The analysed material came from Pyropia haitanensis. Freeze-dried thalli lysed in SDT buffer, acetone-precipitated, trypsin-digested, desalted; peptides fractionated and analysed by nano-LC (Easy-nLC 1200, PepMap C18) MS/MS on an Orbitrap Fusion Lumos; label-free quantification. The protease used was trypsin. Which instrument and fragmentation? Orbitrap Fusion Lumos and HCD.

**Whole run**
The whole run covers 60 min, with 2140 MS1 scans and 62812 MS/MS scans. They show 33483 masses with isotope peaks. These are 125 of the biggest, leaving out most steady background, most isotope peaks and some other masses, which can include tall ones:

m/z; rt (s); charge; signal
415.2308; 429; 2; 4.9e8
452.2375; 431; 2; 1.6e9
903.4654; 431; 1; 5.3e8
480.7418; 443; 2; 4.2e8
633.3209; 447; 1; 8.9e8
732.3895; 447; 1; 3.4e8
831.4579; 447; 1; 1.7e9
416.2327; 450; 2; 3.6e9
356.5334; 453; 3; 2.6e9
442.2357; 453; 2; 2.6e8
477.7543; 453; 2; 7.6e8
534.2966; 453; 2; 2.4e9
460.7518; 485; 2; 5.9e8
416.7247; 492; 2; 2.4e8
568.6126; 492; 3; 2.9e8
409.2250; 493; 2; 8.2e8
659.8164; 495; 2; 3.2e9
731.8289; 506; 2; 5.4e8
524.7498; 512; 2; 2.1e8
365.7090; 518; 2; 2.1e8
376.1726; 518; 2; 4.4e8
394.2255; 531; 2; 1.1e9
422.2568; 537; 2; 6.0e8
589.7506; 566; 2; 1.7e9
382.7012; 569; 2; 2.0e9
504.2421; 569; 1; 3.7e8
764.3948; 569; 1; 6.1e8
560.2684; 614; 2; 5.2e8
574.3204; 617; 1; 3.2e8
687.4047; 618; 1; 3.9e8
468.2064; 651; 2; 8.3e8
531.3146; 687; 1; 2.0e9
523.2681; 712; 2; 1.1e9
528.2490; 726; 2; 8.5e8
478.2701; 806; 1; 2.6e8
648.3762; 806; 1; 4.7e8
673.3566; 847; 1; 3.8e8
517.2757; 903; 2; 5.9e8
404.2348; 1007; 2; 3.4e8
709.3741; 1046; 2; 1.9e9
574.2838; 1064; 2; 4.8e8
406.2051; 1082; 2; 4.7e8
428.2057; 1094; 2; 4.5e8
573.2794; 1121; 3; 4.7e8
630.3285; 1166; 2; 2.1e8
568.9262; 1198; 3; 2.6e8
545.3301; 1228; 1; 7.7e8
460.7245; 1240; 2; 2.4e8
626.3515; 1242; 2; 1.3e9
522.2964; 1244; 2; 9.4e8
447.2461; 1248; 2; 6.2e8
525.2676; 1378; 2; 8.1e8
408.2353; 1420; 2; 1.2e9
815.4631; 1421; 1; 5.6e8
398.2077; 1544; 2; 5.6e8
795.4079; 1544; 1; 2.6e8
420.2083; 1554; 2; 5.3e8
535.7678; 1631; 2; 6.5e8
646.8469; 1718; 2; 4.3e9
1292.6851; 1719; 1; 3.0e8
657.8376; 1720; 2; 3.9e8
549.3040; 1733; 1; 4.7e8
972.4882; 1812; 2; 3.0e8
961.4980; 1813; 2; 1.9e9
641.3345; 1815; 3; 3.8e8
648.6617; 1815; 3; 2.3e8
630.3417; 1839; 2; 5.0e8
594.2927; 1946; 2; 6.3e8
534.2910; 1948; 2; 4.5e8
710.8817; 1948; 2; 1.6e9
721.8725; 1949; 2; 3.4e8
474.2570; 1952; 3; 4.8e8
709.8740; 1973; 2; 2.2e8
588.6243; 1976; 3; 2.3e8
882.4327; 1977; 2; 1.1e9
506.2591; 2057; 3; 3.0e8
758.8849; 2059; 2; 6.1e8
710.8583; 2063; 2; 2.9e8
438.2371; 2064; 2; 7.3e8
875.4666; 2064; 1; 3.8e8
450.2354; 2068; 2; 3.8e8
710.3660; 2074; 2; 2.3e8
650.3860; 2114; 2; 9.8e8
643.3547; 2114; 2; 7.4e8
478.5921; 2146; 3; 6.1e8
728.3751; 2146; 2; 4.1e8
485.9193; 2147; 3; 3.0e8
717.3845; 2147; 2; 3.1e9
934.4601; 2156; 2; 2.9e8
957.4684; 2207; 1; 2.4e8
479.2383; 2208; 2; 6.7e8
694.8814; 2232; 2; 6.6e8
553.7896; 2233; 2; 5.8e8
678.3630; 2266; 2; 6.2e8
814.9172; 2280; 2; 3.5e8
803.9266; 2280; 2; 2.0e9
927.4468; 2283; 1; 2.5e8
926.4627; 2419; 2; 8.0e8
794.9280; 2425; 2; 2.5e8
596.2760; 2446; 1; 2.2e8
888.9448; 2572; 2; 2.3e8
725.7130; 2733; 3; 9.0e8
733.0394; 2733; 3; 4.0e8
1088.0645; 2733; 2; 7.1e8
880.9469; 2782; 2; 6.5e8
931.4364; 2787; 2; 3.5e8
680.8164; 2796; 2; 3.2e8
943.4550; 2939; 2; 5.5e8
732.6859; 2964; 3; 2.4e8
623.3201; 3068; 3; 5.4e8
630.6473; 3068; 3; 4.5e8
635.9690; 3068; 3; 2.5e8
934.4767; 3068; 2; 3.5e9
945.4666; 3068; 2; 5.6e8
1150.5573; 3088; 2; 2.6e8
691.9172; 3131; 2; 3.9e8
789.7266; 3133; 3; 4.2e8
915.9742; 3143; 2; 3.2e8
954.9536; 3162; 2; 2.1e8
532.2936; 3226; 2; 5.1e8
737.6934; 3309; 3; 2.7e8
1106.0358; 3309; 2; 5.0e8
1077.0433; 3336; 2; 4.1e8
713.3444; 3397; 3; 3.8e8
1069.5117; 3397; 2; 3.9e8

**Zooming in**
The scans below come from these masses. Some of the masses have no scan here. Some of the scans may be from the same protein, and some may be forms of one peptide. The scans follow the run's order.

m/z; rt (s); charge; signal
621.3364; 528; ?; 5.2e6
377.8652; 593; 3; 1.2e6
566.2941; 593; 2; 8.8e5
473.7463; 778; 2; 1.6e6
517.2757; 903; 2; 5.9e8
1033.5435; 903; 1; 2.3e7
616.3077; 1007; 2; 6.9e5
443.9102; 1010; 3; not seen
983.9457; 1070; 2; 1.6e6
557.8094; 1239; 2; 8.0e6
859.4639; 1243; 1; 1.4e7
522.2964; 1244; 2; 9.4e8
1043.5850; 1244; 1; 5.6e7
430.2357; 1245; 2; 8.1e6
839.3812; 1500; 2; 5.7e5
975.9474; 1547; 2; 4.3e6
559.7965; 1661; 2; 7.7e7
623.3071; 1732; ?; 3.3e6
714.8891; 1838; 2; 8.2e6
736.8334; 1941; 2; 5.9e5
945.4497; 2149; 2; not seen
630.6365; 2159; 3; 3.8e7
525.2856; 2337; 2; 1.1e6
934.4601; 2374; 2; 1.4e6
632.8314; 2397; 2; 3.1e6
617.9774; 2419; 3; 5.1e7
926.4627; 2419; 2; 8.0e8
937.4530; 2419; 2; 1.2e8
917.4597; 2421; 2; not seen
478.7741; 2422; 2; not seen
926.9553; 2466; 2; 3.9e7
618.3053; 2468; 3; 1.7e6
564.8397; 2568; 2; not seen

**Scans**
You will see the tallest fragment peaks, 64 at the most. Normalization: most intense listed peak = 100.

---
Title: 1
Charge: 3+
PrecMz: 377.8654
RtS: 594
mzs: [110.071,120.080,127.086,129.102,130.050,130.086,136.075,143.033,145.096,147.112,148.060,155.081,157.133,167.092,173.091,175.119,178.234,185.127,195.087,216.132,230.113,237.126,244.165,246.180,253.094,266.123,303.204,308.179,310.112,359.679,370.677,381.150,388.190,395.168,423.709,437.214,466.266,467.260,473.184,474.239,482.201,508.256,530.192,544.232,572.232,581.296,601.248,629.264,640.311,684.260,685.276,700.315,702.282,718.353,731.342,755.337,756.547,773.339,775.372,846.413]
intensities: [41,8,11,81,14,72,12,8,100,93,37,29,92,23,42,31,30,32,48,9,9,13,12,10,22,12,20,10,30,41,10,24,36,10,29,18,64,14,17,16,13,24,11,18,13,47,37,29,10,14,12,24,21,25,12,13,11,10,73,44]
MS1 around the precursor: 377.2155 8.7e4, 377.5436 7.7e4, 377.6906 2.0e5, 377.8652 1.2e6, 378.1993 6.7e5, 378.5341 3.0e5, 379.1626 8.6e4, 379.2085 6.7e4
Identified fragments:
| m/z | ion |
|---|---|
| 110.071 | immonium H |
| 129.102 | y(1)-H2O |
| 130.086 | y(1)-NH3 |
| 136.075 | immonium Y |
| 145.096 | int(AT-CO) |
| 147.112 | y(1) |
| 155.081 | int(AT-H2O) |
| 157.133 | a(2) |
| 167.092 | int(GH-CO) |
| 173.091 | int(AT) |
| 185.127 | b(2) |
| 195.087 | int(GH) |
| 230.113 | int(TAG) |
| 246.180 | y(2) |
| 253.094 | int(HD) |
| 266.123 | int(AGH) |
| 303.204 | y(3) |
| 310.112 | int(GHD) |
| 359.679 | y(6)++ |
| 381.150 | int(AGHD) |
| 388.190 | y(7)++ |
| 423.709 | y(8)++ |
| 466.266 | y(4) |
| 474.239 | y(9)++ |
| 581.296 | y(5) |
| 718.353 | y(6) |
| 775.372 | y(7) |
| 846.413 | y(8) |
Peptide call: LATAGHDYGVK (confidence 0.99)
Protein: Uncharacterized protein (I4F81_006901, A0ACC3C2M6, Pyropia yezoensis)

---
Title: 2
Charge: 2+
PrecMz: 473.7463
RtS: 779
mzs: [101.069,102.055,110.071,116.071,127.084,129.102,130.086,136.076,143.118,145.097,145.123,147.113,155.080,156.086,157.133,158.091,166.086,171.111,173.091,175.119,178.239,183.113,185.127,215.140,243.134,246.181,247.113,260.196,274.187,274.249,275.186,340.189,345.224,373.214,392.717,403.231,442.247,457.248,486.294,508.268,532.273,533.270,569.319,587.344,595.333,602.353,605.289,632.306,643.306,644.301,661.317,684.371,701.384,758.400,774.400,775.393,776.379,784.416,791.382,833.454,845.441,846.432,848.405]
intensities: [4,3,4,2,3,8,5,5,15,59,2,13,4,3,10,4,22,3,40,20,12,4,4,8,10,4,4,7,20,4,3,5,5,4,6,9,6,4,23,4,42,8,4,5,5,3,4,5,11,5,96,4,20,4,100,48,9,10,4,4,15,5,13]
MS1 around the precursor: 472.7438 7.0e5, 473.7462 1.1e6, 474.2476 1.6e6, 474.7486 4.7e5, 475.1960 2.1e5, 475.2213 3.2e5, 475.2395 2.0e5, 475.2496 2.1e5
Identified fragments:
| m/z | ion |
|---|---|
| 102.055 | immonium E |
| 145.097 | a(2) |
| 155.080 | b(2)-H2O |
| 158.091 | y(1)-NH3 |
| 173.091 | b(2) |
| 175.119 | y(1) |
| 215.140 | int(IE-CO) |
| 243.134 | int(IE) |
| 274.187 | y(2) |
| 403.231 | y(3) |
| 532.273 | y(4) |
| 643.306 | y(5)-H2O |
| 661.317 | y(5) |
| 774.400 | y(6) |
| 845.441 | y(7) |
Peptide call: TAIEEEVR (confidence 0.99)
Protein: Uncharacterized protein (I4F81_001090, A0ACC3BL97, Pyropia yezoensis)

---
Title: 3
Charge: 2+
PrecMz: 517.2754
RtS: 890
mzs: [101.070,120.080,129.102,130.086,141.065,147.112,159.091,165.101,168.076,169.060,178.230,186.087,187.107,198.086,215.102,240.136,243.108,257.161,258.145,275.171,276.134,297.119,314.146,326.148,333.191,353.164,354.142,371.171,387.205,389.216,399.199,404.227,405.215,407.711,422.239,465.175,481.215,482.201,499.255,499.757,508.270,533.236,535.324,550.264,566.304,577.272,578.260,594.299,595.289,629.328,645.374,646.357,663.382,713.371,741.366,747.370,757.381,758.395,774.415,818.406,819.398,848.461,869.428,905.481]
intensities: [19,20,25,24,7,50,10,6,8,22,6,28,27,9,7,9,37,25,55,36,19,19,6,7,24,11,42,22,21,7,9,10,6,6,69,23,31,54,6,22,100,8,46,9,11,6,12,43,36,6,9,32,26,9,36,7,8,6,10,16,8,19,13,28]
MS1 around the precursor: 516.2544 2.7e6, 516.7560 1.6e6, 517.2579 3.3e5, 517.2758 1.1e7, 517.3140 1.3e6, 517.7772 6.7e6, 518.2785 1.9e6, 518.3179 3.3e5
Identified fragments:
| m/z | ion |
|---|---|
| 101.070 | a(1) |
| 120.080 | immonium F |
| 129.102 | y(1)-H2O |
| 130.086 | y(1)-NH3 |
| 147.112 | y(1) |
| 168.076 | b(2)-H2O |
| 169.060 | b(2)-NH3 |
| 186.087 | b(2) |
| 243.108 | b(3) |
| 257.161 | y(2)-H2O |
| 258.145 | y(2)-NH3 |
| 275.171 | y(2) |
| 276.134 | int(FQ) |
| 314.146 | int(GQQ) |
| 354.142 | b(4)-NH3 |
| 371.171 | b(4) |
| 389.216 | int(QLF) |
| 404.227 | y(3)-H2O |
| 405.215 | y(3)-NH3 |
| 422.239 | y(3) |
| 481.215 | b(5)-H2O |
| 482.201 | b(5)-NH3 |
| 508.270 | precursor-H2O++ |
| 535.324 | y(4) |
| 594.299 | b(6)-H2O |
| 595.289 | b(6)-NH3 |
| 646.357 | y(5)-NH3 |
| 663.382 | y(5) |
| 741.366 | b(7)-H2O |
| 774.415 | y(6)-NH3 |
| 848.461 | y(7) |
| 869.428 | b(8)-H2O |
| 905.481 | y(8) |
Peptide call: QGGQQLFQK (confidence 0.99)
Protein: Allophycocyanin alpha chain (apcA, P59856, Pyropia yezoensis)

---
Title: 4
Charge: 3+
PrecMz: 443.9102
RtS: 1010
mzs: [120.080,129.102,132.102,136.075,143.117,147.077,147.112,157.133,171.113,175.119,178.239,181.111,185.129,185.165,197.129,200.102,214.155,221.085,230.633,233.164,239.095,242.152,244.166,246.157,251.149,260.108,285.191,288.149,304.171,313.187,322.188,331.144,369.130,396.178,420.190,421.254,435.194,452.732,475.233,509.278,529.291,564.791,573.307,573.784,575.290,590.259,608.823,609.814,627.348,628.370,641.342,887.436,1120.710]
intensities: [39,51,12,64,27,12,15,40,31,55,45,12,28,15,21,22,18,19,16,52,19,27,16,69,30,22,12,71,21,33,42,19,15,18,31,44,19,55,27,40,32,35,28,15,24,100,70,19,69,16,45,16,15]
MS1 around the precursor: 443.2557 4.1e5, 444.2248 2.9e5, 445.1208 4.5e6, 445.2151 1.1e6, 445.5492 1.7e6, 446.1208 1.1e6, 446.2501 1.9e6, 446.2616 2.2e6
Identified fragments:
| m/z | ion |
|---|---|
| 157.133 | a(2) |
| 175.119 | y(1) |
| 185.129 | b(2) |
| 230.633 | y(3)++ |
| 285.191 | a(3) |
| 288.149 | y(4)++ |
| 313.187 | b(3) |
| 396.178 | y(6)++ |
| 452.732 | y(7)++ |
| 509.278 | y(8)++ |
| 564.791 | y(9)-NH3++ |
| 573.307 | y(9)++ |
| 575.290 | y(4) |
| 608.823 | y(10)++ |
| 887.436 | y(7)-NH3 |
Peptide call: IAQILTDN[Deamidated]RER (confidence 0.98)
Protein: Allophycocyanin alpha chain (apcA, P59856, Pyropia yezoensis)

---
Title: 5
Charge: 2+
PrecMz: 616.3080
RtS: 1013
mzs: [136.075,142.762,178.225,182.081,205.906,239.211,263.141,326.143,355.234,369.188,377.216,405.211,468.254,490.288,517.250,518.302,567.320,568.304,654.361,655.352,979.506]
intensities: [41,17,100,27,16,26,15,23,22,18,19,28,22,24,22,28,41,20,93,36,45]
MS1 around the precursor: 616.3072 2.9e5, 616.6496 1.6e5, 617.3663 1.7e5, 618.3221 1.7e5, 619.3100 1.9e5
Identified fragments:
| m/z | ion |
|---|---|
| 136.075 | immonium Y |
| 182.081 | y(1) |
| 326.143 | int(PGGN) |
| 369.188 | b(3) |
| 468.254 | b(4) |
| 517.250 | b(11)-NH3++ |
| 567.320 | b(5) |
| 654.361 | b(6) |
| 979.506 | b(10) |
Peptide call: RPDVVSPGGNAY (confidence 0.99)
Protein: Allophycocyanin alpha chain (apcA, P59856, Pyropia yezoensis)

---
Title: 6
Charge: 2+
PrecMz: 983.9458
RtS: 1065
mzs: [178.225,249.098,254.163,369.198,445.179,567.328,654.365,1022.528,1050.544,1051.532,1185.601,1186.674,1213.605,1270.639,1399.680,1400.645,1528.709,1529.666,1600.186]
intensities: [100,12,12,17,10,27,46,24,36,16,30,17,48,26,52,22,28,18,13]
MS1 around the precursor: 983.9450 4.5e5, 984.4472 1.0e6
Relative to scan 5, this peptide measures about 735.28 Da heavier. Shared peaks include scan 5's b(3), b(5) and b(6).
Identified fragments:
| m/z | ion |
|---|---|
| 254.163 | b(2) |
| 369.198 | b(3) |
| 567.328 | b(5) |
| 654.365 | b(6) |
| 1050.544 | b(11) |
| 1213.605 | b(12) |
| 1270.639 | b(13) |
| 1399.680 | b(14) |
| 1528.709 | b(15) |
Peptide call: RPDVVSPGGNAYGEEM[Oxidation]TAT (confidence 0.90)
Protein: Allophycocyanin alpha chain (apcA, P59856, Pyropia yezoensis)

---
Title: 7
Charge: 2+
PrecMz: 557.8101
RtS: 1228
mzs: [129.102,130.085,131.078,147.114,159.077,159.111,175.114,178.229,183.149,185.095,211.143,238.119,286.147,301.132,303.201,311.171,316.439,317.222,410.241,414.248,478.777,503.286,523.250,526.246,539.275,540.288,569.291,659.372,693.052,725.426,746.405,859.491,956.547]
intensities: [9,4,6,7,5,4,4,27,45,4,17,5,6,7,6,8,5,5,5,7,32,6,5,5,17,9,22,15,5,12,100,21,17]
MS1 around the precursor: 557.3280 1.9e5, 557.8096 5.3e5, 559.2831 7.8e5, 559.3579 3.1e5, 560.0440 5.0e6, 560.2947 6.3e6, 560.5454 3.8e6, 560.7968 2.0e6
Identified fragments:
| m/z | ion |
|---|---|
| 129.102 | y(1)-H2O |
| 130.085 | y(1)-NH3 |
| 147.114 | y(1) |
| 159.077 | b(2) |
| 183.149 | int(PI-CO) |
| 211.143 | int(PI) |
| 238.119 | b(3)-H2O |
| 303.201 | y(3) |
| 478.777 | y(10)++ |
| 503.286 | y(5) |
| 659.372 | y(7) |
| 746.405 | y(8) |
| 859.491 | y(9) |
| 956.547 | y(10) |
Peptide call: GTPISGVAEGVK (confidence 0.99)
Protein: Allophycocyanin alpha chain (apcA, P59856, Pyropia yezoensis)

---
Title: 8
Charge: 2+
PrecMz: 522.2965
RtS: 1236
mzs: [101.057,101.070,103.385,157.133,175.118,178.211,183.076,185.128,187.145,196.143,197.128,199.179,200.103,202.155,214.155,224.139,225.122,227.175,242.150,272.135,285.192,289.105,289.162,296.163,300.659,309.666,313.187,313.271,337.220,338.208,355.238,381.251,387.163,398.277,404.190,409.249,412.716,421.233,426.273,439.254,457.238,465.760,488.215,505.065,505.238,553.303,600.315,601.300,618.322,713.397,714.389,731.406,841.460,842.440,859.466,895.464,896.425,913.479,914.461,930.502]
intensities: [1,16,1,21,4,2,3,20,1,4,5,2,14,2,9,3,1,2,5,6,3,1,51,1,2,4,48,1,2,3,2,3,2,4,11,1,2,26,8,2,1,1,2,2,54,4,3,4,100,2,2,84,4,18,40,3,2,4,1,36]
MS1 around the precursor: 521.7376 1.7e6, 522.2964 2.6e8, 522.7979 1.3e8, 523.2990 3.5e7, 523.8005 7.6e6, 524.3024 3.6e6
Relative to scan 4, the neutral mass is about 286.13 Da lighter. Shared peaks include scan 4's b(2), b(3) and y(1). Shifted by that mass, divided by the ion's charge: scan 4's y(4) to 289.162 (y(2) here), y(7)++ to 309.666 (y(5)++ here).
Identified fragments:
| m/z | ion |
|---|---|
| 101.070 | immonium Q |
| 157.133 | a(2) |
| 175.118 | y(1) |
| 185.128 | b(2) |
| 199.179 | int(IL-CO) |
| 200.103 | int(AQ) |
| 214.155 | int(QI-CO) |
| 227.175 | int(IL) |
| 242.150 | int(QI) |
| 272.135 | y(2)-NH3 |
| 285.192 | a(3) |
| 289.162 | y(2) |
| 296.163 | b(3)-NH3 |
| 300.659 | y(5)-H2O++ |
| 309.666 | y(5)++ |
| 313.187 | b(3) |
| 355.238 | int(QIL) |
| 387.163 | y(3)-NH3 |
| 398.277 | a(4) |
| 404.190 | y(3) |
| 409.249 | b(4)-NH3 |
| 421.233 | y(7)-H2O++ |
| 426.273 | b(4) |
| 457.238 | y(8)-NH3++ |
| 488.215 | y(4)-NH3 |
| 505.238 | y(4) |
| 600.315 | y(5)-H2O |
| 601.300 | y(5)-NH3 |
| 618.322 | y(5) |
| 713.397 | y(6)-H2O |
| 731.406 | y(6) |
| 841.460 | y(7)-H2O |
| 842.440 | y(7)-NH3 |
| 859.466 | y(7) |
| 913.479 | y(8)-NH3 |
| 930.502 | y(8) |
Peptide call: IAQILTDNR (confidence 0.99)
Protein: Allophycocyanin alpha chain (apcA, P59856, Pyropia yezoensis)

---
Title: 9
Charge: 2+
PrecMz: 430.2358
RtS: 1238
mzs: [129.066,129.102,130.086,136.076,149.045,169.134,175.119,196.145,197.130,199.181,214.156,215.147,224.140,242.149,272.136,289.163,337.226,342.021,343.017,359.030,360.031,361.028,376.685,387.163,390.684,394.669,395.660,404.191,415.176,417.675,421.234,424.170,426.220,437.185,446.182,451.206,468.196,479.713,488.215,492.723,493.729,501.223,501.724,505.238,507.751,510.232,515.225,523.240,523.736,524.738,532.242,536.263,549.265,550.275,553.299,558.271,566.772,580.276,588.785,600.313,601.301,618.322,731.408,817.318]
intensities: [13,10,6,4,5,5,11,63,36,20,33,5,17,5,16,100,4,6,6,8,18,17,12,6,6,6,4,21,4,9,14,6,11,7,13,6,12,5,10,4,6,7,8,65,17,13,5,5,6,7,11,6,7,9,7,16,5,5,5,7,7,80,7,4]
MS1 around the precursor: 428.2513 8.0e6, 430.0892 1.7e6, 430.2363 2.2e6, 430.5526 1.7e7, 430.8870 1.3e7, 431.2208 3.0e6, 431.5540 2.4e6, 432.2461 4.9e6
Against scan 8, the neutral mass is about 184.12 Da lighter. The two peak together, so the shorter may have broken off the longer in the ion source. Shared peaks include scan 8's y(1), y(2), y(3), y(4), y(5) and y(6). Moved by the same mass: scan 8's b(4) to 242.149 (b(2) here).
Identified fragments:
| m/z | ion |
|---|---|
| 175.119 | y(1) |
| 214.156 | a(2) |
| 224.140 | b(2)-H2O |
| 242.149 | b(2) |
| 272.136 | y(2)-NH3 |
| 289.163 | y(2) |
| 337.226 | b(3)-H2O |
| 387.163 | y(3)-NH3 |
| 404.191 | y(3) |
| 421.234 | precursor-H2O++ |
| 488.215 | y(4)-NH3 |
| 505.238 | y(4) |
| 553.299 | b(5)-H2O |
| 600.313 | y(5)-H2O |
| 601.301 | y(5)-NH3 |
| 618.322 | y(5) |
| 731.408 | y(6) |
Peptide call: QILTDNR (confidence 0.99)
Protein: Allophycocyanin alpha chain (apcA, P59856, Pyropia yezoensis)

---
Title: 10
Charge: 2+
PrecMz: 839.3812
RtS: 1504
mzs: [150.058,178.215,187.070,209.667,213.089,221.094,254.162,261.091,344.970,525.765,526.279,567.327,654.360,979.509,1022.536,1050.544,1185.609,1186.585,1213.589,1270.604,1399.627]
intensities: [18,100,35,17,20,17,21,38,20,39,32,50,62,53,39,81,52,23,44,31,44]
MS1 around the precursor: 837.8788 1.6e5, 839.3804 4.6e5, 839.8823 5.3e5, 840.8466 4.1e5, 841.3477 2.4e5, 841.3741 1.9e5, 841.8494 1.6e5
Compared with scan 5, the neutral mass is about 446.15 Da heavier. The peaks in common include scan 5's b(5), b(6) and b(10).
Identified fragments:
| m/z | ion |
|---|---|
| 150.058 | y(1) |
| 187.070 | int(GE) |
| 213.089 | int(PD) |
| 221.094 | int(YG) |
| 254.162 | b(2) |
| 261.091 | y(2)-H2O |
| 525.765 | b(11)++ |
| 567.327 | b(5) |
| 654.360 | b(6) |
| 979.509 | b(10) |
| 1022.536 | a(11) |
| 1050.544 | b(11) |
| 1185.609 | a(12) |
| 1213.589 | b(12) |
| 1270.604 | b(13) |
Peptide call: RPDVVSPGGNAYGEEM (confidence 0.99)
Protein: Allophycocyanin alpha chain (apcA, P59856, Pyropia yezoensis)

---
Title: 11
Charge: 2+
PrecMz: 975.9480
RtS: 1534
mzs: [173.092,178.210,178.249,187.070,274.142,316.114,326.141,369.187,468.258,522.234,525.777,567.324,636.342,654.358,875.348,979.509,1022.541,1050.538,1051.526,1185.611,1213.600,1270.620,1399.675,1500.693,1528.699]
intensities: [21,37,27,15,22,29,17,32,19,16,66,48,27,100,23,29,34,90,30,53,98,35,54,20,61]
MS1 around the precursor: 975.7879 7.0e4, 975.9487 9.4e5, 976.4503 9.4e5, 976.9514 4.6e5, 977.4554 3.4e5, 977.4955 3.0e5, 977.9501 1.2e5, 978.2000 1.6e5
Relative to scan 6, the neutral mass is about 16.00 Da lighter. The peaks in common include scan 6's b(3), b(5), b(6), b(11), b(12), b(13), b(14) and b(15).
Identified fragments:
| m/z | ion |
|---|---|
| 173.092 | y(2)-H2O |
| 187.070 | int(GE) |
| 274.142 | y(3)-H2O |
| 316.114 | int(GEE) |
| 369.187 | b(3) |
| 468.258 | b(4) |
| 525.777 | b(11)++ |
| 567.324 | b(5) |
| 636.342 | b(6)-H2O |
| 654.358 | b(6) |
| 979.509 | b(10) |
| 1022.541 | a(11) |
| 1050.538 | b(11) |
| 1185.611 | a(12) |
| 1213.600 | b(12) |
| 1270.620 | b(13) |
| 1399.675 | b(14) |
| 1528.699 | b(15) |
Peptide call: RPDVVSPGGNAYGEEMTAT (confidence 0.99)
Protein: Allophycocyanin alpha chain (apcA, P59856, Pyropia yezoensis)

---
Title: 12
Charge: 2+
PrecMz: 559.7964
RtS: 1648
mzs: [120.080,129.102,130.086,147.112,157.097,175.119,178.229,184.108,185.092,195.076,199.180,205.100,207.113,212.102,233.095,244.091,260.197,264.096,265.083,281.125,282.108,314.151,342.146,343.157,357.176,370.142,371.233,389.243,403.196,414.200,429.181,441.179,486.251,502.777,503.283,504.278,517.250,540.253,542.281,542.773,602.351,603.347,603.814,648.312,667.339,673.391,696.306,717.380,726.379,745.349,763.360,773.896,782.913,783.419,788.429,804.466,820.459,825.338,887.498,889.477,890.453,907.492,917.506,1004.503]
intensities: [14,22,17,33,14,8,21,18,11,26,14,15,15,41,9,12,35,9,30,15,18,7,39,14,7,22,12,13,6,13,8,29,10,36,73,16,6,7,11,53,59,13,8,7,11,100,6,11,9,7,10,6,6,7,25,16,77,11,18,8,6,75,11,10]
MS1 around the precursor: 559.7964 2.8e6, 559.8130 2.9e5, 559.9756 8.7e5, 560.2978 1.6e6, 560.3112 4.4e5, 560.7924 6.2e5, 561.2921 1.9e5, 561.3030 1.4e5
Identified fragments:
| m/z | ion |
|---|---|
| 120.080 | immonium F |
| 129.102 | y(1)-H2O |
| 130.086 | y(1)-NH3 |
| 147.112 | y(1) |
| 157.097 | int(PS-CO) |
| 184.108 | a(2) |
| 185.092 | int(PS) |
| 195.076 | b(2)-NH3 |
| 212.102 | b(2) |
| 281.125 | b(3)-H2O |
| 282.108 | b(3)-NH3 |
| 357.176 | int(VNE[Methyl]) |
| 371.233 | y(3)-H2O |
| 389.243 | y(3) |
| 403.196 | int(PSFA) |
| 429.181 | b(4)-NH3 |
| 486.251 | y(4)-NH3 |
| 502.777 | y(9)++ |
| 503.283 | y(4) |
| 517.250 | b(5) |
| 602.351 | y(5) |
| 673.391 | y(6) |
| 820.459 | y(7) |
| 889.477 | y(8)-H2O |
| 890.453 | y(8)-NH3 |
| 907.492 | y(8) |
Peptide call: NPSFAVNE[Methyl]VK (confidence 0.55)
Protein: Uncharacterized protein (I4F81_006901, A0ACC3C2M6, Pyropia yezoensis), if the peptide is right

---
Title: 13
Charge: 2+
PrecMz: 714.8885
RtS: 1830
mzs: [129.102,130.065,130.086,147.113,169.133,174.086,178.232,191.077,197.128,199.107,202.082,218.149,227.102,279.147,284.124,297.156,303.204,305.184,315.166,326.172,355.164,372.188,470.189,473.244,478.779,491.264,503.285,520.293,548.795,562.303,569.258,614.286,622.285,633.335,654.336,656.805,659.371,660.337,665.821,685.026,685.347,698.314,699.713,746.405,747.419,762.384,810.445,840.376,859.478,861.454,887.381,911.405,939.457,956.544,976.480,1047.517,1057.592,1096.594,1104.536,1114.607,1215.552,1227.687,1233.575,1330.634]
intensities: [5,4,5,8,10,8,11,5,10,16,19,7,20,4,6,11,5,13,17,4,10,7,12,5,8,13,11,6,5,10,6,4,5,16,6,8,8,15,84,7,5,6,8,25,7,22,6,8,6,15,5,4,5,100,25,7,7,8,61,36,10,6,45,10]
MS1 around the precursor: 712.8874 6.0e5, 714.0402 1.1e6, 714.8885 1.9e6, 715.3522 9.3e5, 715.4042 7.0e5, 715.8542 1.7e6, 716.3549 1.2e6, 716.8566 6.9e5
Against scan 7, this peptide measures about 314.16 Da heavier. Recurring here: scan 7's y(1), y(3), y(5), y(7), y(8), y(9), y(10) and y(10)++. Moved by the same mass: scan 7's b(2) to 473.244 (b(5) here).
Identified fragments:
| m/z | ion |
|---|---|
| 129.102 | y(1)-H2O |
| 130.086 | y(1)-NH3 |
| 147.113 | y(1) |
| 174.086 | a(2) |
| 202.082 | b(2) |
| 297.156 | b(3)-H2O |
| 303.204 | y(3) |
| 315.166 | b(3) |
| 355.164 | b(4)-NH3 |
| 372.188 | b(4) |
| 473.244 | b(5) |
| 478.779 | y(10)++ |
| 503.285 | y(5) |
| 520.293 | y(11)-H2O++ |
| 548.795 | y(12)-H2O++ |
| 659.371 | y(7) |
| 746.405 | y(8) |
| 859.478 | y(9) |
| 956.544 | y(10) |
| 1057.592 | y(11) |
| 1096.594 | y(12)-H2O |
| 1114.607 | y(12) |
| 1227.687 | y(13) |
Peptide call: NSLGTPISGVAEGVK (confidence 0.99)
Protein: Allophycocyanin alpha chain (apcA, P59856, Pyropia yezoensis)

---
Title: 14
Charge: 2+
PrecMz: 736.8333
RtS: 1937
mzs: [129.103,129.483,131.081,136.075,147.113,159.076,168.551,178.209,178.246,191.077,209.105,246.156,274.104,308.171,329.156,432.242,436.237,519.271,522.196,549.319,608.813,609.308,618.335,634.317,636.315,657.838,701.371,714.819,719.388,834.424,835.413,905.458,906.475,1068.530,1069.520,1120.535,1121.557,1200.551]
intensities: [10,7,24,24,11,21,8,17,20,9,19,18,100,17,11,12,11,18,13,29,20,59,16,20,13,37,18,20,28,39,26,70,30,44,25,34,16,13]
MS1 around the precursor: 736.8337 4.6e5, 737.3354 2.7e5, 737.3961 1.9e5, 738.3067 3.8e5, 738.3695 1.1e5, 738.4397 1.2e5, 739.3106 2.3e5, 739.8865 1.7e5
Identified fragments:
| m/z | ion |
|---|---|
| 129.103 | y(1)-H2O |
| 131.081 | a(2) |
| 136.075 | immonium Y |
| 147.113 | y(1) |
| 159.076 | b(2) |
| 274.104 | b(3) |
| 432.242 | y(4) |
| 519.271 | y(5) |
| 634.317 | y(6) |
| 834.424 | y(8) |
| 905.458 | y(9) |
| 1068.530 | y(10) |
Peptide call: SADMYASIDSVADK (confidence 0.99)
Protein: Uncharacterized protein (I4F81_001090, A0ACC3BL97, Pyropia yezoensis)

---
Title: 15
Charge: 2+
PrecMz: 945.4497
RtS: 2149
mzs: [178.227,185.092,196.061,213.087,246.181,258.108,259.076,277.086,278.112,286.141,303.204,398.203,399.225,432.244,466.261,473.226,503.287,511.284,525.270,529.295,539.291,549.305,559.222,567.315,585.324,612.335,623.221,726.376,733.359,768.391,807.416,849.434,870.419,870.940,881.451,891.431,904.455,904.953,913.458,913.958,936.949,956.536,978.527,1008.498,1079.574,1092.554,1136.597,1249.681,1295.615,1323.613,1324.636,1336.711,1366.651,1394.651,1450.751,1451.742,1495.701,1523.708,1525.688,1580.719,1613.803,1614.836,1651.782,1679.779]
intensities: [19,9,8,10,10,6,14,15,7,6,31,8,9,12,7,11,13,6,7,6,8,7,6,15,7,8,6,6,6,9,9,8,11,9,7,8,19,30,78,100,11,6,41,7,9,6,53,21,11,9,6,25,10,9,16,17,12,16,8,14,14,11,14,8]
Identified fragments:
| m/z | ion |
|---|---|
| 213.087 | b(2)-CH4SO |
| 246.181 | y(2) |
| 259.076 | b(2)-H2O |
| 277.086 | b(2) |
| 303.204 | y(3) |
| 399.225 | int(TPIS) |
| 525.270 | y(5) |
| 623.221 | b(5)-H2O |
| 768.391 | y(8) |
| 807.416 | y(16)++ |
| 913.458 | precursor-CH4SO++ |
| 913.958 | precursor-CH4SO++ M+1 |
| 936.949 | precursor-NH3++ |
| 978.527 | y(10) |
| 1079.574 | y(11) |
| 1136.597 | y(12) |
| 1249.681 | y(13) |
| 1336.711 | y(14) |
| 1450.751 | y(15) |
| 1451.742 | y(15) M+1 |
| 1523.708 | b(15)-CH4SO |
| 1580.719 | b(16)-CH4SO |
| 1613.803 | y(16) |
Peptide call: EM[Oxidation]YNSLGTPISGVAEGVK, carrying a sodium ion in place of a proton (+21.982 Da) at an undetermined site (confidence 0.90)
Protein: Allophycocyanin alpha chain (apcA, P59856, Pyropia yezoensis)

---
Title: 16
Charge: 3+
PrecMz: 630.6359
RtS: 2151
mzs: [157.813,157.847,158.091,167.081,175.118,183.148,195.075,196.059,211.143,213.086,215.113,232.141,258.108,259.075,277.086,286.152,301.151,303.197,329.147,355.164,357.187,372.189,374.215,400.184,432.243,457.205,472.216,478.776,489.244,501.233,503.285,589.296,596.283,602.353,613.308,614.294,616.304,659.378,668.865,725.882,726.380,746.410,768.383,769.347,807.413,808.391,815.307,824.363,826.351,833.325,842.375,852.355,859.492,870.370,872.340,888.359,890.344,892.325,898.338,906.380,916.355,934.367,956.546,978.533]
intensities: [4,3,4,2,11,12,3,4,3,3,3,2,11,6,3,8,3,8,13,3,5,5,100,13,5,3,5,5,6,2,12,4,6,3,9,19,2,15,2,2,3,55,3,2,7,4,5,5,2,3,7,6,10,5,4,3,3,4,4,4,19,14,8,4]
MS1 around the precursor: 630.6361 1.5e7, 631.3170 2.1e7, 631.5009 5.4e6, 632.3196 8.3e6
Identified fragments: no ion series assigned
Peptide call: no reliable match

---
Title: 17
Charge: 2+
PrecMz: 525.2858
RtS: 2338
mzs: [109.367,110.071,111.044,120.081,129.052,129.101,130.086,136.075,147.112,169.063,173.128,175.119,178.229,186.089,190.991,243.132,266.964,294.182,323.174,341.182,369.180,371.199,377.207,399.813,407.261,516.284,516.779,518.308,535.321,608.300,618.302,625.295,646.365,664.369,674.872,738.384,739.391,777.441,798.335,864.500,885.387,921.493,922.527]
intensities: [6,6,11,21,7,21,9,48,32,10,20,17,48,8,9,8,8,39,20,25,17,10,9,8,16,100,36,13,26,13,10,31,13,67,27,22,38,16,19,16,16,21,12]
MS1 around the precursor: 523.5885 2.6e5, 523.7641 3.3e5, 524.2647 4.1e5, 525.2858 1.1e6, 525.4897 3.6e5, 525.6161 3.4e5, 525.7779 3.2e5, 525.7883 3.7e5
Identified fragments:
| m/z | ion |
|---|---|
| 120.081 | immonium F |
| 129.101 | y(1)-H2O |
| 130.086 | y(1)-NH3 |
| 147.112 | y(1) |
| 169.063 | b(2)-NH3 |
| 186.089 | b(2) |
| 243.132 | int(IE) |
| 294.182 | y(2) |
| 369.180 | b(4)-NH3 |
| 407.261 | y(3) |
| 516.284 | precursor-H2O++ |
| 516.779 | precursor-NH3++ |
| 535.321 | y(4) |
| 625.295 | b(6)-H2O |
| 646.365 | y(5)-H2O |
| 664.369 | y(5) |
| 738.384 | b(7)-H2O |
| 777.441 | y(6) |
| 864.500 | y(7) |
| 921.493 | y(8) |
Peptide call: QGSIEQLFK (confidence 0.99)
Protein: Uncharacterized protein (I4F81_006901, A0ACC3C2M6, Pyropia yezoensis)

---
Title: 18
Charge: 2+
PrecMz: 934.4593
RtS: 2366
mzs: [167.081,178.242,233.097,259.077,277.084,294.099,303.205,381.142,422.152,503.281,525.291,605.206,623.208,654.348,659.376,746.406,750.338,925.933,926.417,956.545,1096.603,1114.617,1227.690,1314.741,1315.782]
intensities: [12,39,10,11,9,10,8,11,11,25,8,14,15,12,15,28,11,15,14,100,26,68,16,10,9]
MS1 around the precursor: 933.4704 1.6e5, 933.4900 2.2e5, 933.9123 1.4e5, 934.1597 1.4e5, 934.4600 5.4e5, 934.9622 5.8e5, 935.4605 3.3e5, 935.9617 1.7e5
Against scan 15, the neutral mass is about 21.98 Da lighter. Recurring here: scan 15's b(2) and y(3). Shifted by that mass: that scan's y(5) to 503.281, y(8) to 746.406, y(10) to 956.545, y(12) to 1114.617, y(13) to 1227.690.
Identified fragments:
| m/z | ion |
|---|---|
| 259.077 | b(2)-H2O |
| 277.084 | b(2) |
| 303.205 | y(3) |
| 503.281 | y(5) |
| 623.208 | b(5)-H2O |
| 659.376 | y(7) |
| 746.406 | y(8) |
| 925.933 | precursor-NH3++ |
| 956.545 | y(10) |
| 1096.603 | y(12)-H2O |
| 1114.617 | y(12) |
| 1227.690 | y(13) |
| 1314.741 | y(14) |
Peptide call: EM[Oxidation]YNSLGTPISGVAEGVK (confidence 0.99)
Protein: Allophycocyanin alpha chain (apcA, P59856, Pyropia yezoensis)

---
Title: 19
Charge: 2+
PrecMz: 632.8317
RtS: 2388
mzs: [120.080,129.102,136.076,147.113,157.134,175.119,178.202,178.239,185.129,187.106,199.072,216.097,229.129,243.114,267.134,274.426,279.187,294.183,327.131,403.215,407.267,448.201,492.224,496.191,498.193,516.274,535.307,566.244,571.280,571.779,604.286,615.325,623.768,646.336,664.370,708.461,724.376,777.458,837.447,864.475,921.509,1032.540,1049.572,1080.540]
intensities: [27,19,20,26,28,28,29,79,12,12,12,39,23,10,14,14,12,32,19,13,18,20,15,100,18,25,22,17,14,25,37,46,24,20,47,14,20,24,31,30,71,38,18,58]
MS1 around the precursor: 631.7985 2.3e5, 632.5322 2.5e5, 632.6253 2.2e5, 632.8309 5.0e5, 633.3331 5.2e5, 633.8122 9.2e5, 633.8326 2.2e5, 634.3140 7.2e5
Against scan 17, the neutral mass is about 215.09 Da heavier. The peaks in common include that scan's y(1), y(2), y(3), y(5), y(6) and y(8).
Identified fragments:
| m/z | ion |
|---|---|
| 120.080 | immonium F |
| 129.102 | y(1)-H2O |
| 147.113 | y(1) |
| 199.072 | b(2)-NH3 |
| 216.097 | b(2) |
| 294.183 | y(2) |
| 327.131 | b(3)-NH3 |
| 407.267 | y(3) |
| 664.370 | y(5) |
| 777.458 | y(6) |
| 921.509 | y(8) |
| 1032.540 | y(9)-NH3 |
| 1049.572 | y(9) |
Peptide call: TNQGSIEQLFK (confidence 0.99)
Protein: Uncharacterized protein (I4F81_006901, A0ACC3C2M6, Pyropia yezoensis)

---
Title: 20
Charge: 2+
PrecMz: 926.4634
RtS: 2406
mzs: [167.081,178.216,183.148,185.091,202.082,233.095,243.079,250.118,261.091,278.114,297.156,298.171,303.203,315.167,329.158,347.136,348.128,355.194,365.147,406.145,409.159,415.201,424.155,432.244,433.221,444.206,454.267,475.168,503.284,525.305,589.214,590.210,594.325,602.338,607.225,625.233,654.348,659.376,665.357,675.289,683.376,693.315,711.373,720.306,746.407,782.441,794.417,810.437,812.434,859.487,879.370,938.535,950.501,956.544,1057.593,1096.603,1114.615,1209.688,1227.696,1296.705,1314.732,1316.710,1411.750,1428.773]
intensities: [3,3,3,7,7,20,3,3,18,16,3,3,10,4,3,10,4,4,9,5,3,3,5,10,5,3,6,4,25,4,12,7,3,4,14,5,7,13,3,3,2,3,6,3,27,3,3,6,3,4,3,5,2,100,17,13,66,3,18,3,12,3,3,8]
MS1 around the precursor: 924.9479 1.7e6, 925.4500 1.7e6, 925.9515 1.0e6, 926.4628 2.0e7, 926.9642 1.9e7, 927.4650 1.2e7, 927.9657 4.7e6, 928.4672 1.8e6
Compared with scan 18, the neutral mass is about 15.99 Da lighter. Recurring here: scan 18's y(3), y(5), y(7), y(8), y(10), y(12), y(13) and y(14). Shifted by that mass: that scan's b(2) to 261.091.
Identified fragments:
| m/z | ion |
|---|---|
| 202.082 | int(NS) |
| 233.095 | a(2) |
| 243.079 | b(2)-H2O |
| 250.118 | int(YN-CO) |
| 261.091 | b(2) |
| 278.114 | int(YN) |
| 297.156 | int(NSL-H2O) |
| 303.203 | y(3) |
| 315.167 | int(NSL) |
| 347.136 | int(YNS-H2O) |
| 365.147 | int(YNS) |
| 406.145 | b(3)-H2O |
| 409.159 | int(MYN) |
| 424.155 | b(3) |
| 432.244 | y(4) |
| 454.267 | int(PISGV) |
| 503.284 | y(5) |
| 525.305 | int(PISGVA) |
| 607.225 | b(5)-H2O |
| 625.233 | b(5) |
| 659.376 | y(7) |
| 720.306 | b(6)-H2O |
| 746.407 | y(8) |
| 859.487 | y(9) |
| 938.535 | y(10)-H2O |
| 956.544 | y(10) |
| 1057.593 | y(11) |
| 1096.603 | y(12)-H2O |
| 1114.615 | y(12) |
| 1209.688 | y(13)-H2O |
| 1227.696 | y(13) |
| 1314.732 | y(14) |
| 1411.750 | y(15)-NH3 |
| 1428.773 | y(15) |
Peptide call: EMYNSLGTPISGVAEGVK (confidence 0.99)
Protein: Allophycocyanin alpha chain (apcA, P59856, Pyropia yezoensis)

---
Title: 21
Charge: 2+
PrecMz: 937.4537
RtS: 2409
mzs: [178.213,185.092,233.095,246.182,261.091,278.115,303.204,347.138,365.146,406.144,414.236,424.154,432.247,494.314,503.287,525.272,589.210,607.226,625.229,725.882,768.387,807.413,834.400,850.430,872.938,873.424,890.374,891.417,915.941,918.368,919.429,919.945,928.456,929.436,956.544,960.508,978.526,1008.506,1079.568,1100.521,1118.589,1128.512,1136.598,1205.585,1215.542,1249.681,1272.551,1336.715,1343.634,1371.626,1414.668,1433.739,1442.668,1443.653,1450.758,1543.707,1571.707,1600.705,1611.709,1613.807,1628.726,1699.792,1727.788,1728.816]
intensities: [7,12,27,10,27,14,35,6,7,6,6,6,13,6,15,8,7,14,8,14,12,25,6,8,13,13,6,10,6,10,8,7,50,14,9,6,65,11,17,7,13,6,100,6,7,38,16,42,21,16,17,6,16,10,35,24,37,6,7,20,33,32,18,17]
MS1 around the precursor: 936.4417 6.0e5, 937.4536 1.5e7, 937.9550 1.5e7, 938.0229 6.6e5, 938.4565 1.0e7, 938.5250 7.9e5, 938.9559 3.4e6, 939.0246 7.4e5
Identified fragments: no ion series assigned
Peptide call: no reliable match

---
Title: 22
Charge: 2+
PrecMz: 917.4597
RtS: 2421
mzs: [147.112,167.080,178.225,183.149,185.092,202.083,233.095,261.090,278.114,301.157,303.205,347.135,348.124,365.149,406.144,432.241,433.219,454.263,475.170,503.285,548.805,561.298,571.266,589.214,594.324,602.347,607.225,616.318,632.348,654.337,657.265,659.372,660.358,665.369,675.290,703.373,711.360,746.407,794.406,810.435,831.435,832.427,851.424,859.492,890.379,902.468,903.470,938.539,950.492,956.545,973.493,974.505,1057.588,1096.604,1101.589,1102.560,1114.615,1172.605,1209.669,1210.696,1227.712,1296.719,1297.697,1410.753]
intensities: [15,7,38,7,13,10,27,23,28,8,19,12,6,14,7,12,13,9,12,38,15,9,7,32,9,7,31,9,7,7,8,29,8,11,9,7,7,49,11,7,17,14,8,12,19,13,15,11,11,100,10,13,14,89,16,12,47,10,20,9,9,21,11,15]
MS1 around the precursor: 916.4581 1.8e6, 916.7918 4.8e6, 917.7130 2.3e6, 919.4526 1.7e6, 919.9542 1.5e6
Compared with scan 20, this peptide measures about 18.01 Da lighter. The peaks in common include scan 20's y(5), y(7), y(8), y(9), y(10), y(11), y(12) and y(13). Shifted by that mass: scan 20's b(5) to 607.225, y(14) to 1296.719, y(15) to 1410.753.
Identified fragments:
| m/z | ion |
|---|---|
| 147.112 | y(1) |
| 233.095 | a(2) |
| 261.090 | b(2) |
| 278.114 | int(YN) |
| 303.205 | y(3) |
| 347.135 | int(YNS[Dehydrated]) |
| 406.144 | b(3)-H2O |
| 432.241 | y(4) |
| 503.285 | y(5) |
| 548.805 | y(12)-H2O++ |
| 589.214 | b(5)-H2O |
| 602.347 | y(6) |
| 607.225 | b(5) |
| 659.372 | y(7) |
| 746.407 | y(8) |
| 859.492 | y(9) |
| 938.539 | y(10)-H2O |
| 956.545 | y(10) |
| 1057.588 | y(11) |
| 1096.604 | y(12)-H2O |
| 1114.615 | y(12) |
| 1209.669 | y(13)-H2O |
| 1227.712 | y(13) |
| 1296.719 | y(14) |
| 1410.753 | y(15) |
Peptide call: EMYNS[Dehydrated]LGTPISGVAEGVK (confidence 0.90)
Protein: Allophycocyanin alpha chain (apcA, P59856, Pyropia yezoensis)

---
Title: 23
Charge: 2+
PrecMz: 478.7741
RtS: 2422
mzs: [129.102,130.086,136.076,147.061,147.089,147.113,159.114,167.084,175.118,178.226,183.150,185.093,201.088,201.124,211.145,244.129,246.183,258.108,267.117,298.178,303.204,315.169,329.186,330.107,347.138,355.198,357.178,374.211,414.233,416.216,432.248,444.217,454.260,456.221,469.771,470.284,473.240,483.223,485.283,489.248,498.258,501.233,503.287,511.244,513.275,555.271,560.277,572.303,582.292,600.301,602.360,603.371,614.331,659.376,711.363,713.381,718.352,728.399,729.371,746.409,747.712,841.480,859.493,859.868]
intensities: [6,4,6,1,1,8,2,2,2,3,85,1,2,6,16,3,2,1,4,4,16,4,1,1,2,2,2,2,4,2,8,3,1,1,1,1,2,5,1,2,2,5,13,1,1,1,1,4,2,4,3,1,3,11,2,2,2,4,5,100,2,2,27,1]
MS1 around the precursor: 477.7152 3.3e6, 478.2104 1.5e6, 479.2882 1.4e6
Compared with scan 7, the neutral mass is about 158.07 Da lighter. Recurring here: scan 7's y(1), y(3), y(5), y(7), y(8) and y(9).
Identified fragments:
| m/z | ion |
|---|---|
| 129.102 | y(1)-H2O |
| 130.086 | y(1)-NH3 |
| 147.113 | y(1) |
| 183.150 | a(2) |
| 201.088 | int(AE) |
| 201.124 | int(IS) |
| 211.145 | b(2) |
| 244.129 | int(SGV) |
| 246.183 | y(2) |
| 258.108 | int(AEG) |
| 298.178 | b(3) |
| 303.204 | y(3) |
| 315.169 | int(SGVA) |
| 355.198 | b(4) |
| 357.178 | int(GVAE) |
| 414.233 | y(4)-H2O |
| 432.248 | y(4) |
| 469.771 | precursor-H2O++ |
| 503.287 | y(5) |
| 602.360 | y(6) |
| 659.376 | y(7) |
| 711.363 | b(8) |
| 728.399 | y(8)-H2O |
| 746.409 | y(8) |
| 841.480 | y(9)-H2O |
| 859.493 | y(9) |
Peptide call: PISGVAEGVK (confidence 0.99)
Protein: Allophycocyanin alpha chain (apcA, P59856, Pyropia yezoensis)

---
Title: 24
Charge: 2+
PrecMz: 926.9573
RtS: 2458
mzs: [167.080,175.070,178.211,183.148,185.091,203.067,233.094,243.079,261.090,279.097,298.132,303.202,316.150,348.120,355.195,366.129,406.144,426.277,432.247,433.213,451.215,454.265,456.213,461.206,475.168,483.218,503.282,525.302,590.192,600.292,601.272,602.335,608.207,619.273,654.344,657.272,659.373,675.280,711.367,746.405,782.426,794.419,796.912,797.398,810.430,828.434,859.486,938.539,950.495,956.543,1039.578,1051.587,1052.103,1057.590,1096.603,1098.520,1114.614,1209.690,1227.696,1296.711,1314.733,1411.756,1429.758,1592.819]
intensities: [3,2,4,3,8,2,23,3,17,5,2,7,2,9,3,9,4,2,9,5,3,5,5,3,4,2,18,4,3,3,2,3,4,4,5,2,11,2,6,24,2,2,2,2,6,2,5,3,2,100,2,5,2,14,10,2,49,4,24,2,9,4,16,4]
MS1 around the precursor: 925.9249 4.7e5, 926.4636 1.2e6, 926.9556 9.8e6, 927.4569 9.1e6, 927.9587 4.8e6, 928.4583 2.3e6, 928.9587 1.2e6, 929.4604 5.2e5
Relative to scan 20, this peptide measures about 0.99 Da heavier. Recurring here: that scan's y(7), y(8), y(9), y(10), y(11), y(12), y(13) and y(14). Shifted by that mass: scan 20's y(15) to 1429.758.
Identified fragments:
| m/z | ion |
|---|---|
| 175.070 | int(N[Deamidated]S-CO) |
| 203.067 | int(N[Deamidated]S) |
| 233.094 | a(2) |
| 243.079 | b(2)-H2O |
| 261.090 | b(2) |
| 279.097 | int(YN[Deamidated]) |
| 303.202 | y(3) |
| 316.150 | int(N[Deamidated]SL) |
| 348.120 | int(YN[Deamidated]S-H2O) |
| 366.129 | int(YN[Deamidated]S) |
| 406.144 | b(3)-H2O |
| 432.247 | y(4) |
| 454.265 | int(PISGV) |
| 503.282 | y(5) |
| 525.302 | int(PISGVA) |
| 608.207 | b(5)-H2O |
| 659.373 | y(7) |
| 746.405 | y(8) |
| 796.912 | y(16)++ |
| 859.486 | y(9) |
| 938.539 | y(10)-H2O |
| 956.543 | y(10) |
| 1039.578 | y(11)-H2O |
| 1057.590 | y(11) |
| 1096.603 | y(12)-H2O |
| 1114.614 | y(12) |
| 1209.690 | y(13)-H2O |
| 1227.696 | y(13) |
| 1296.711 | y(14)-H2O |
| 1314.733 | y(14) |
| 1411.756 | y(15)-H2O |
| 1429.758 | y(15) |
| 1592.819 | y(16) |
Peptide call: EMYN[Deamidated]SLGTPISGVAEGVK (confidence 0.99)
Protein: Allophycocyanin alpha chain (apcA, P59856, Pyropia yezoensis)

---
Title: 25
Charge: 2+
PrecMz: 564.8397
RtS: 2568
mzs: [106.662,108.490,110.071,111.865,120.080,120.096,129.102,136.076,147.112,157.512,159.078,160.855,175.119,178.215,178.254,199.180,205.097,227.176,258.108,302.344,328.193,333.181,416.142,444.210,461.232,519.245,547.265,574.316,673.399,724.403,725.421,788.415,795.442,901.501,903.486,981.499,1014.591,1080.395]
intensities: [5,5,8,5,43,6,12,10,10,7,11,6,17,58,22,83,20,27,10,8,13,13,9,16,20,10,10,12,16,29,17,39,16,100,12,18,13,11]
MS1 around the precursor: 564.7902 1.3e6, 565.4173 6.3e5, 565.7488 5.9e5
Identified fragments:
| m/z | ion |
|---|---|
| 129.102 | y(1)-H2O |
| 147.112 | y(1) |
| 199.180 | a(2) |
| 227.176 | b(2) |
| 328.193 | y(6)-H2O++ |
| 333.181 | y(3) |
| 444.210 | y(4)-NH3 |
| 461.232 | y(4) |
| 574.316 | y(5) |
| 673.399 | y(6) |
| 788.415 | y(7) |
| 901.501 | y(8) |
| 1014.591 | y(9) |
Peptide call: LILDVIQGEK as its M+1 isotope (confidence 0.99)
Protein: Uncharacterized protein (I4F81_005370, A0ACC3BZ15, Pyropia yezoensis)

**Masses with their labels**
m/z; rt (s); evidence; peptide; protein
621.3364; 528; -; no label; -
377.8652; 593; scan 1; LATAGHDYGVK; Uncharacterized protein (A0ACC3C2M6)
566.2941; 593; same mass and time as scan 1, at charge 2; LATAGHDYGVK; Uncharacterized protein (A0ACC3C2M6)
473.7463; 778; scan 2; TAIEEEVR; Uncharacterized protein (A0ACC3BL97)
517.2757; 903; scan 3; QGGQQLFQK; apcA
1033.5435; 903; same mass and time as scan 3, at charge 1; QGGQQLFQK; apcA
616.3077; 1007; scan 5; RPDVVSPGGNAY; apcA
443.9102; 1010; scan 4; IAQILTDN[Deamidated]RER; apcA
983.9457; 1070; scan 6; RPDVVSPGGNAYGEEM[Oxidation]TAT; apcA
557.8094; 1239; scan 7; GTPISGVAEGVK; apcA
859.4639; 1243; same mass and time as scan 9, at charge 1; QILTDNR; apcA
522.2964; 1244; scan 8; IAQILTDNR; apcA
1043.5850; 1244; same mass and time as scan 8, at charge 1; IAQILTDNR; apcA
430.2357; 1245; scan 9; QILTDNR; apcA
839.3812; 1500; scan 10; RPDVVSPGGNAYGEEM; apcA
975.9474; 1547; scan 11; RPDVVSPGGNAYGEEMTAT; apcA
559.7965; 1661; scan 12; NPSFAVNE[Methyl]VK (uncertain); Uncharacterized protein (A0ACC3C2M6), if the peptide is right
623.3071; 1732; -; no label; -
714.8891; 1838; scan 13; NSLGTPISGVAEGVK; apcA
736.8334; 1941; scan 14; SADMYASIDSVADK; Uncharacterized protein (A0ACC3BL97)
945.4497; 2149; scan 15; EM[Oxidation]YNSLGTPISGVAEGVK with a sodium ion in place of a proton (+21.982 Da) (unlocalised); apcA
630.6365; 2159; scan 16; no label; -
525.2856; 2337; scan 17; QGSIEQLFK; Uncharacterized protein (A0ACC3C2M6)
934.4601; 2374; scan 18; EM[Oxidation]YNSLGTPISGVAEGVK; apcA
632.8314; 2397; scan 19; TNQGSIEQLFK; Uncharacterized protein (A0ACC3C2M6)
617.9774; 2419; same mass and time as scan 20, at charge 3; EMYNSLGTPISGVAEGVK; apcA
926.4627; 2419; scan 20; EMYNSLGTPISGVAEGVK; apcA
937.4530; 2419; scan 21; no label; -
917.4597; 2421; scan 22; EMYNS[Dehydrated]LGTPISGVAEGVK; apcA
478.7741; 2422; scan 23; PISGVAEGVK; apcA
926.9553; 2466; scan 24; EMYN[Deamidated]SLGTPISGVAEGVK; apcA
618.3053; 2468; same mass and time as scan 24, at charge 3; EMYN[Deamidated]SLGTPISGVAEGVK; apcA
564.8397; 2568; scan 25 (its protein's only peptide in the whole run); LILDVIQGEK as its M+1 isotope; Uncharacterized protein (A0ACC3BZ15) (rests on one peptide)

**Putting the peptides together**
- Scans 1, 17 and 19: 3 peptides of Uncharacterized protein (I4F81_006901, A0ACC3C2M6, Pyropia yezoensis). These scans cover residues 232-242 and 316-326 of its 333 residues. Scan 12 may belong here too.
- Scans 2 and 14: 2 peptides of Uncharacterized protein (I4F81_001090, A0ACC3BL97, Pyropia yezoensis). These scans cover residues 57-64 and 136-149 of its 273 residues.
- Scans 3, 4, 5, 6, 7, 8, 9, 10, 11, 13, 15, 18, 20, 22, 23 and 24: 11 peptides of Allophycocyanin alpha chain (apcA, P59856, Pyropia yezoensis). These scans cover residues 39-49, 53-80 and 114-131 of its 161 residues.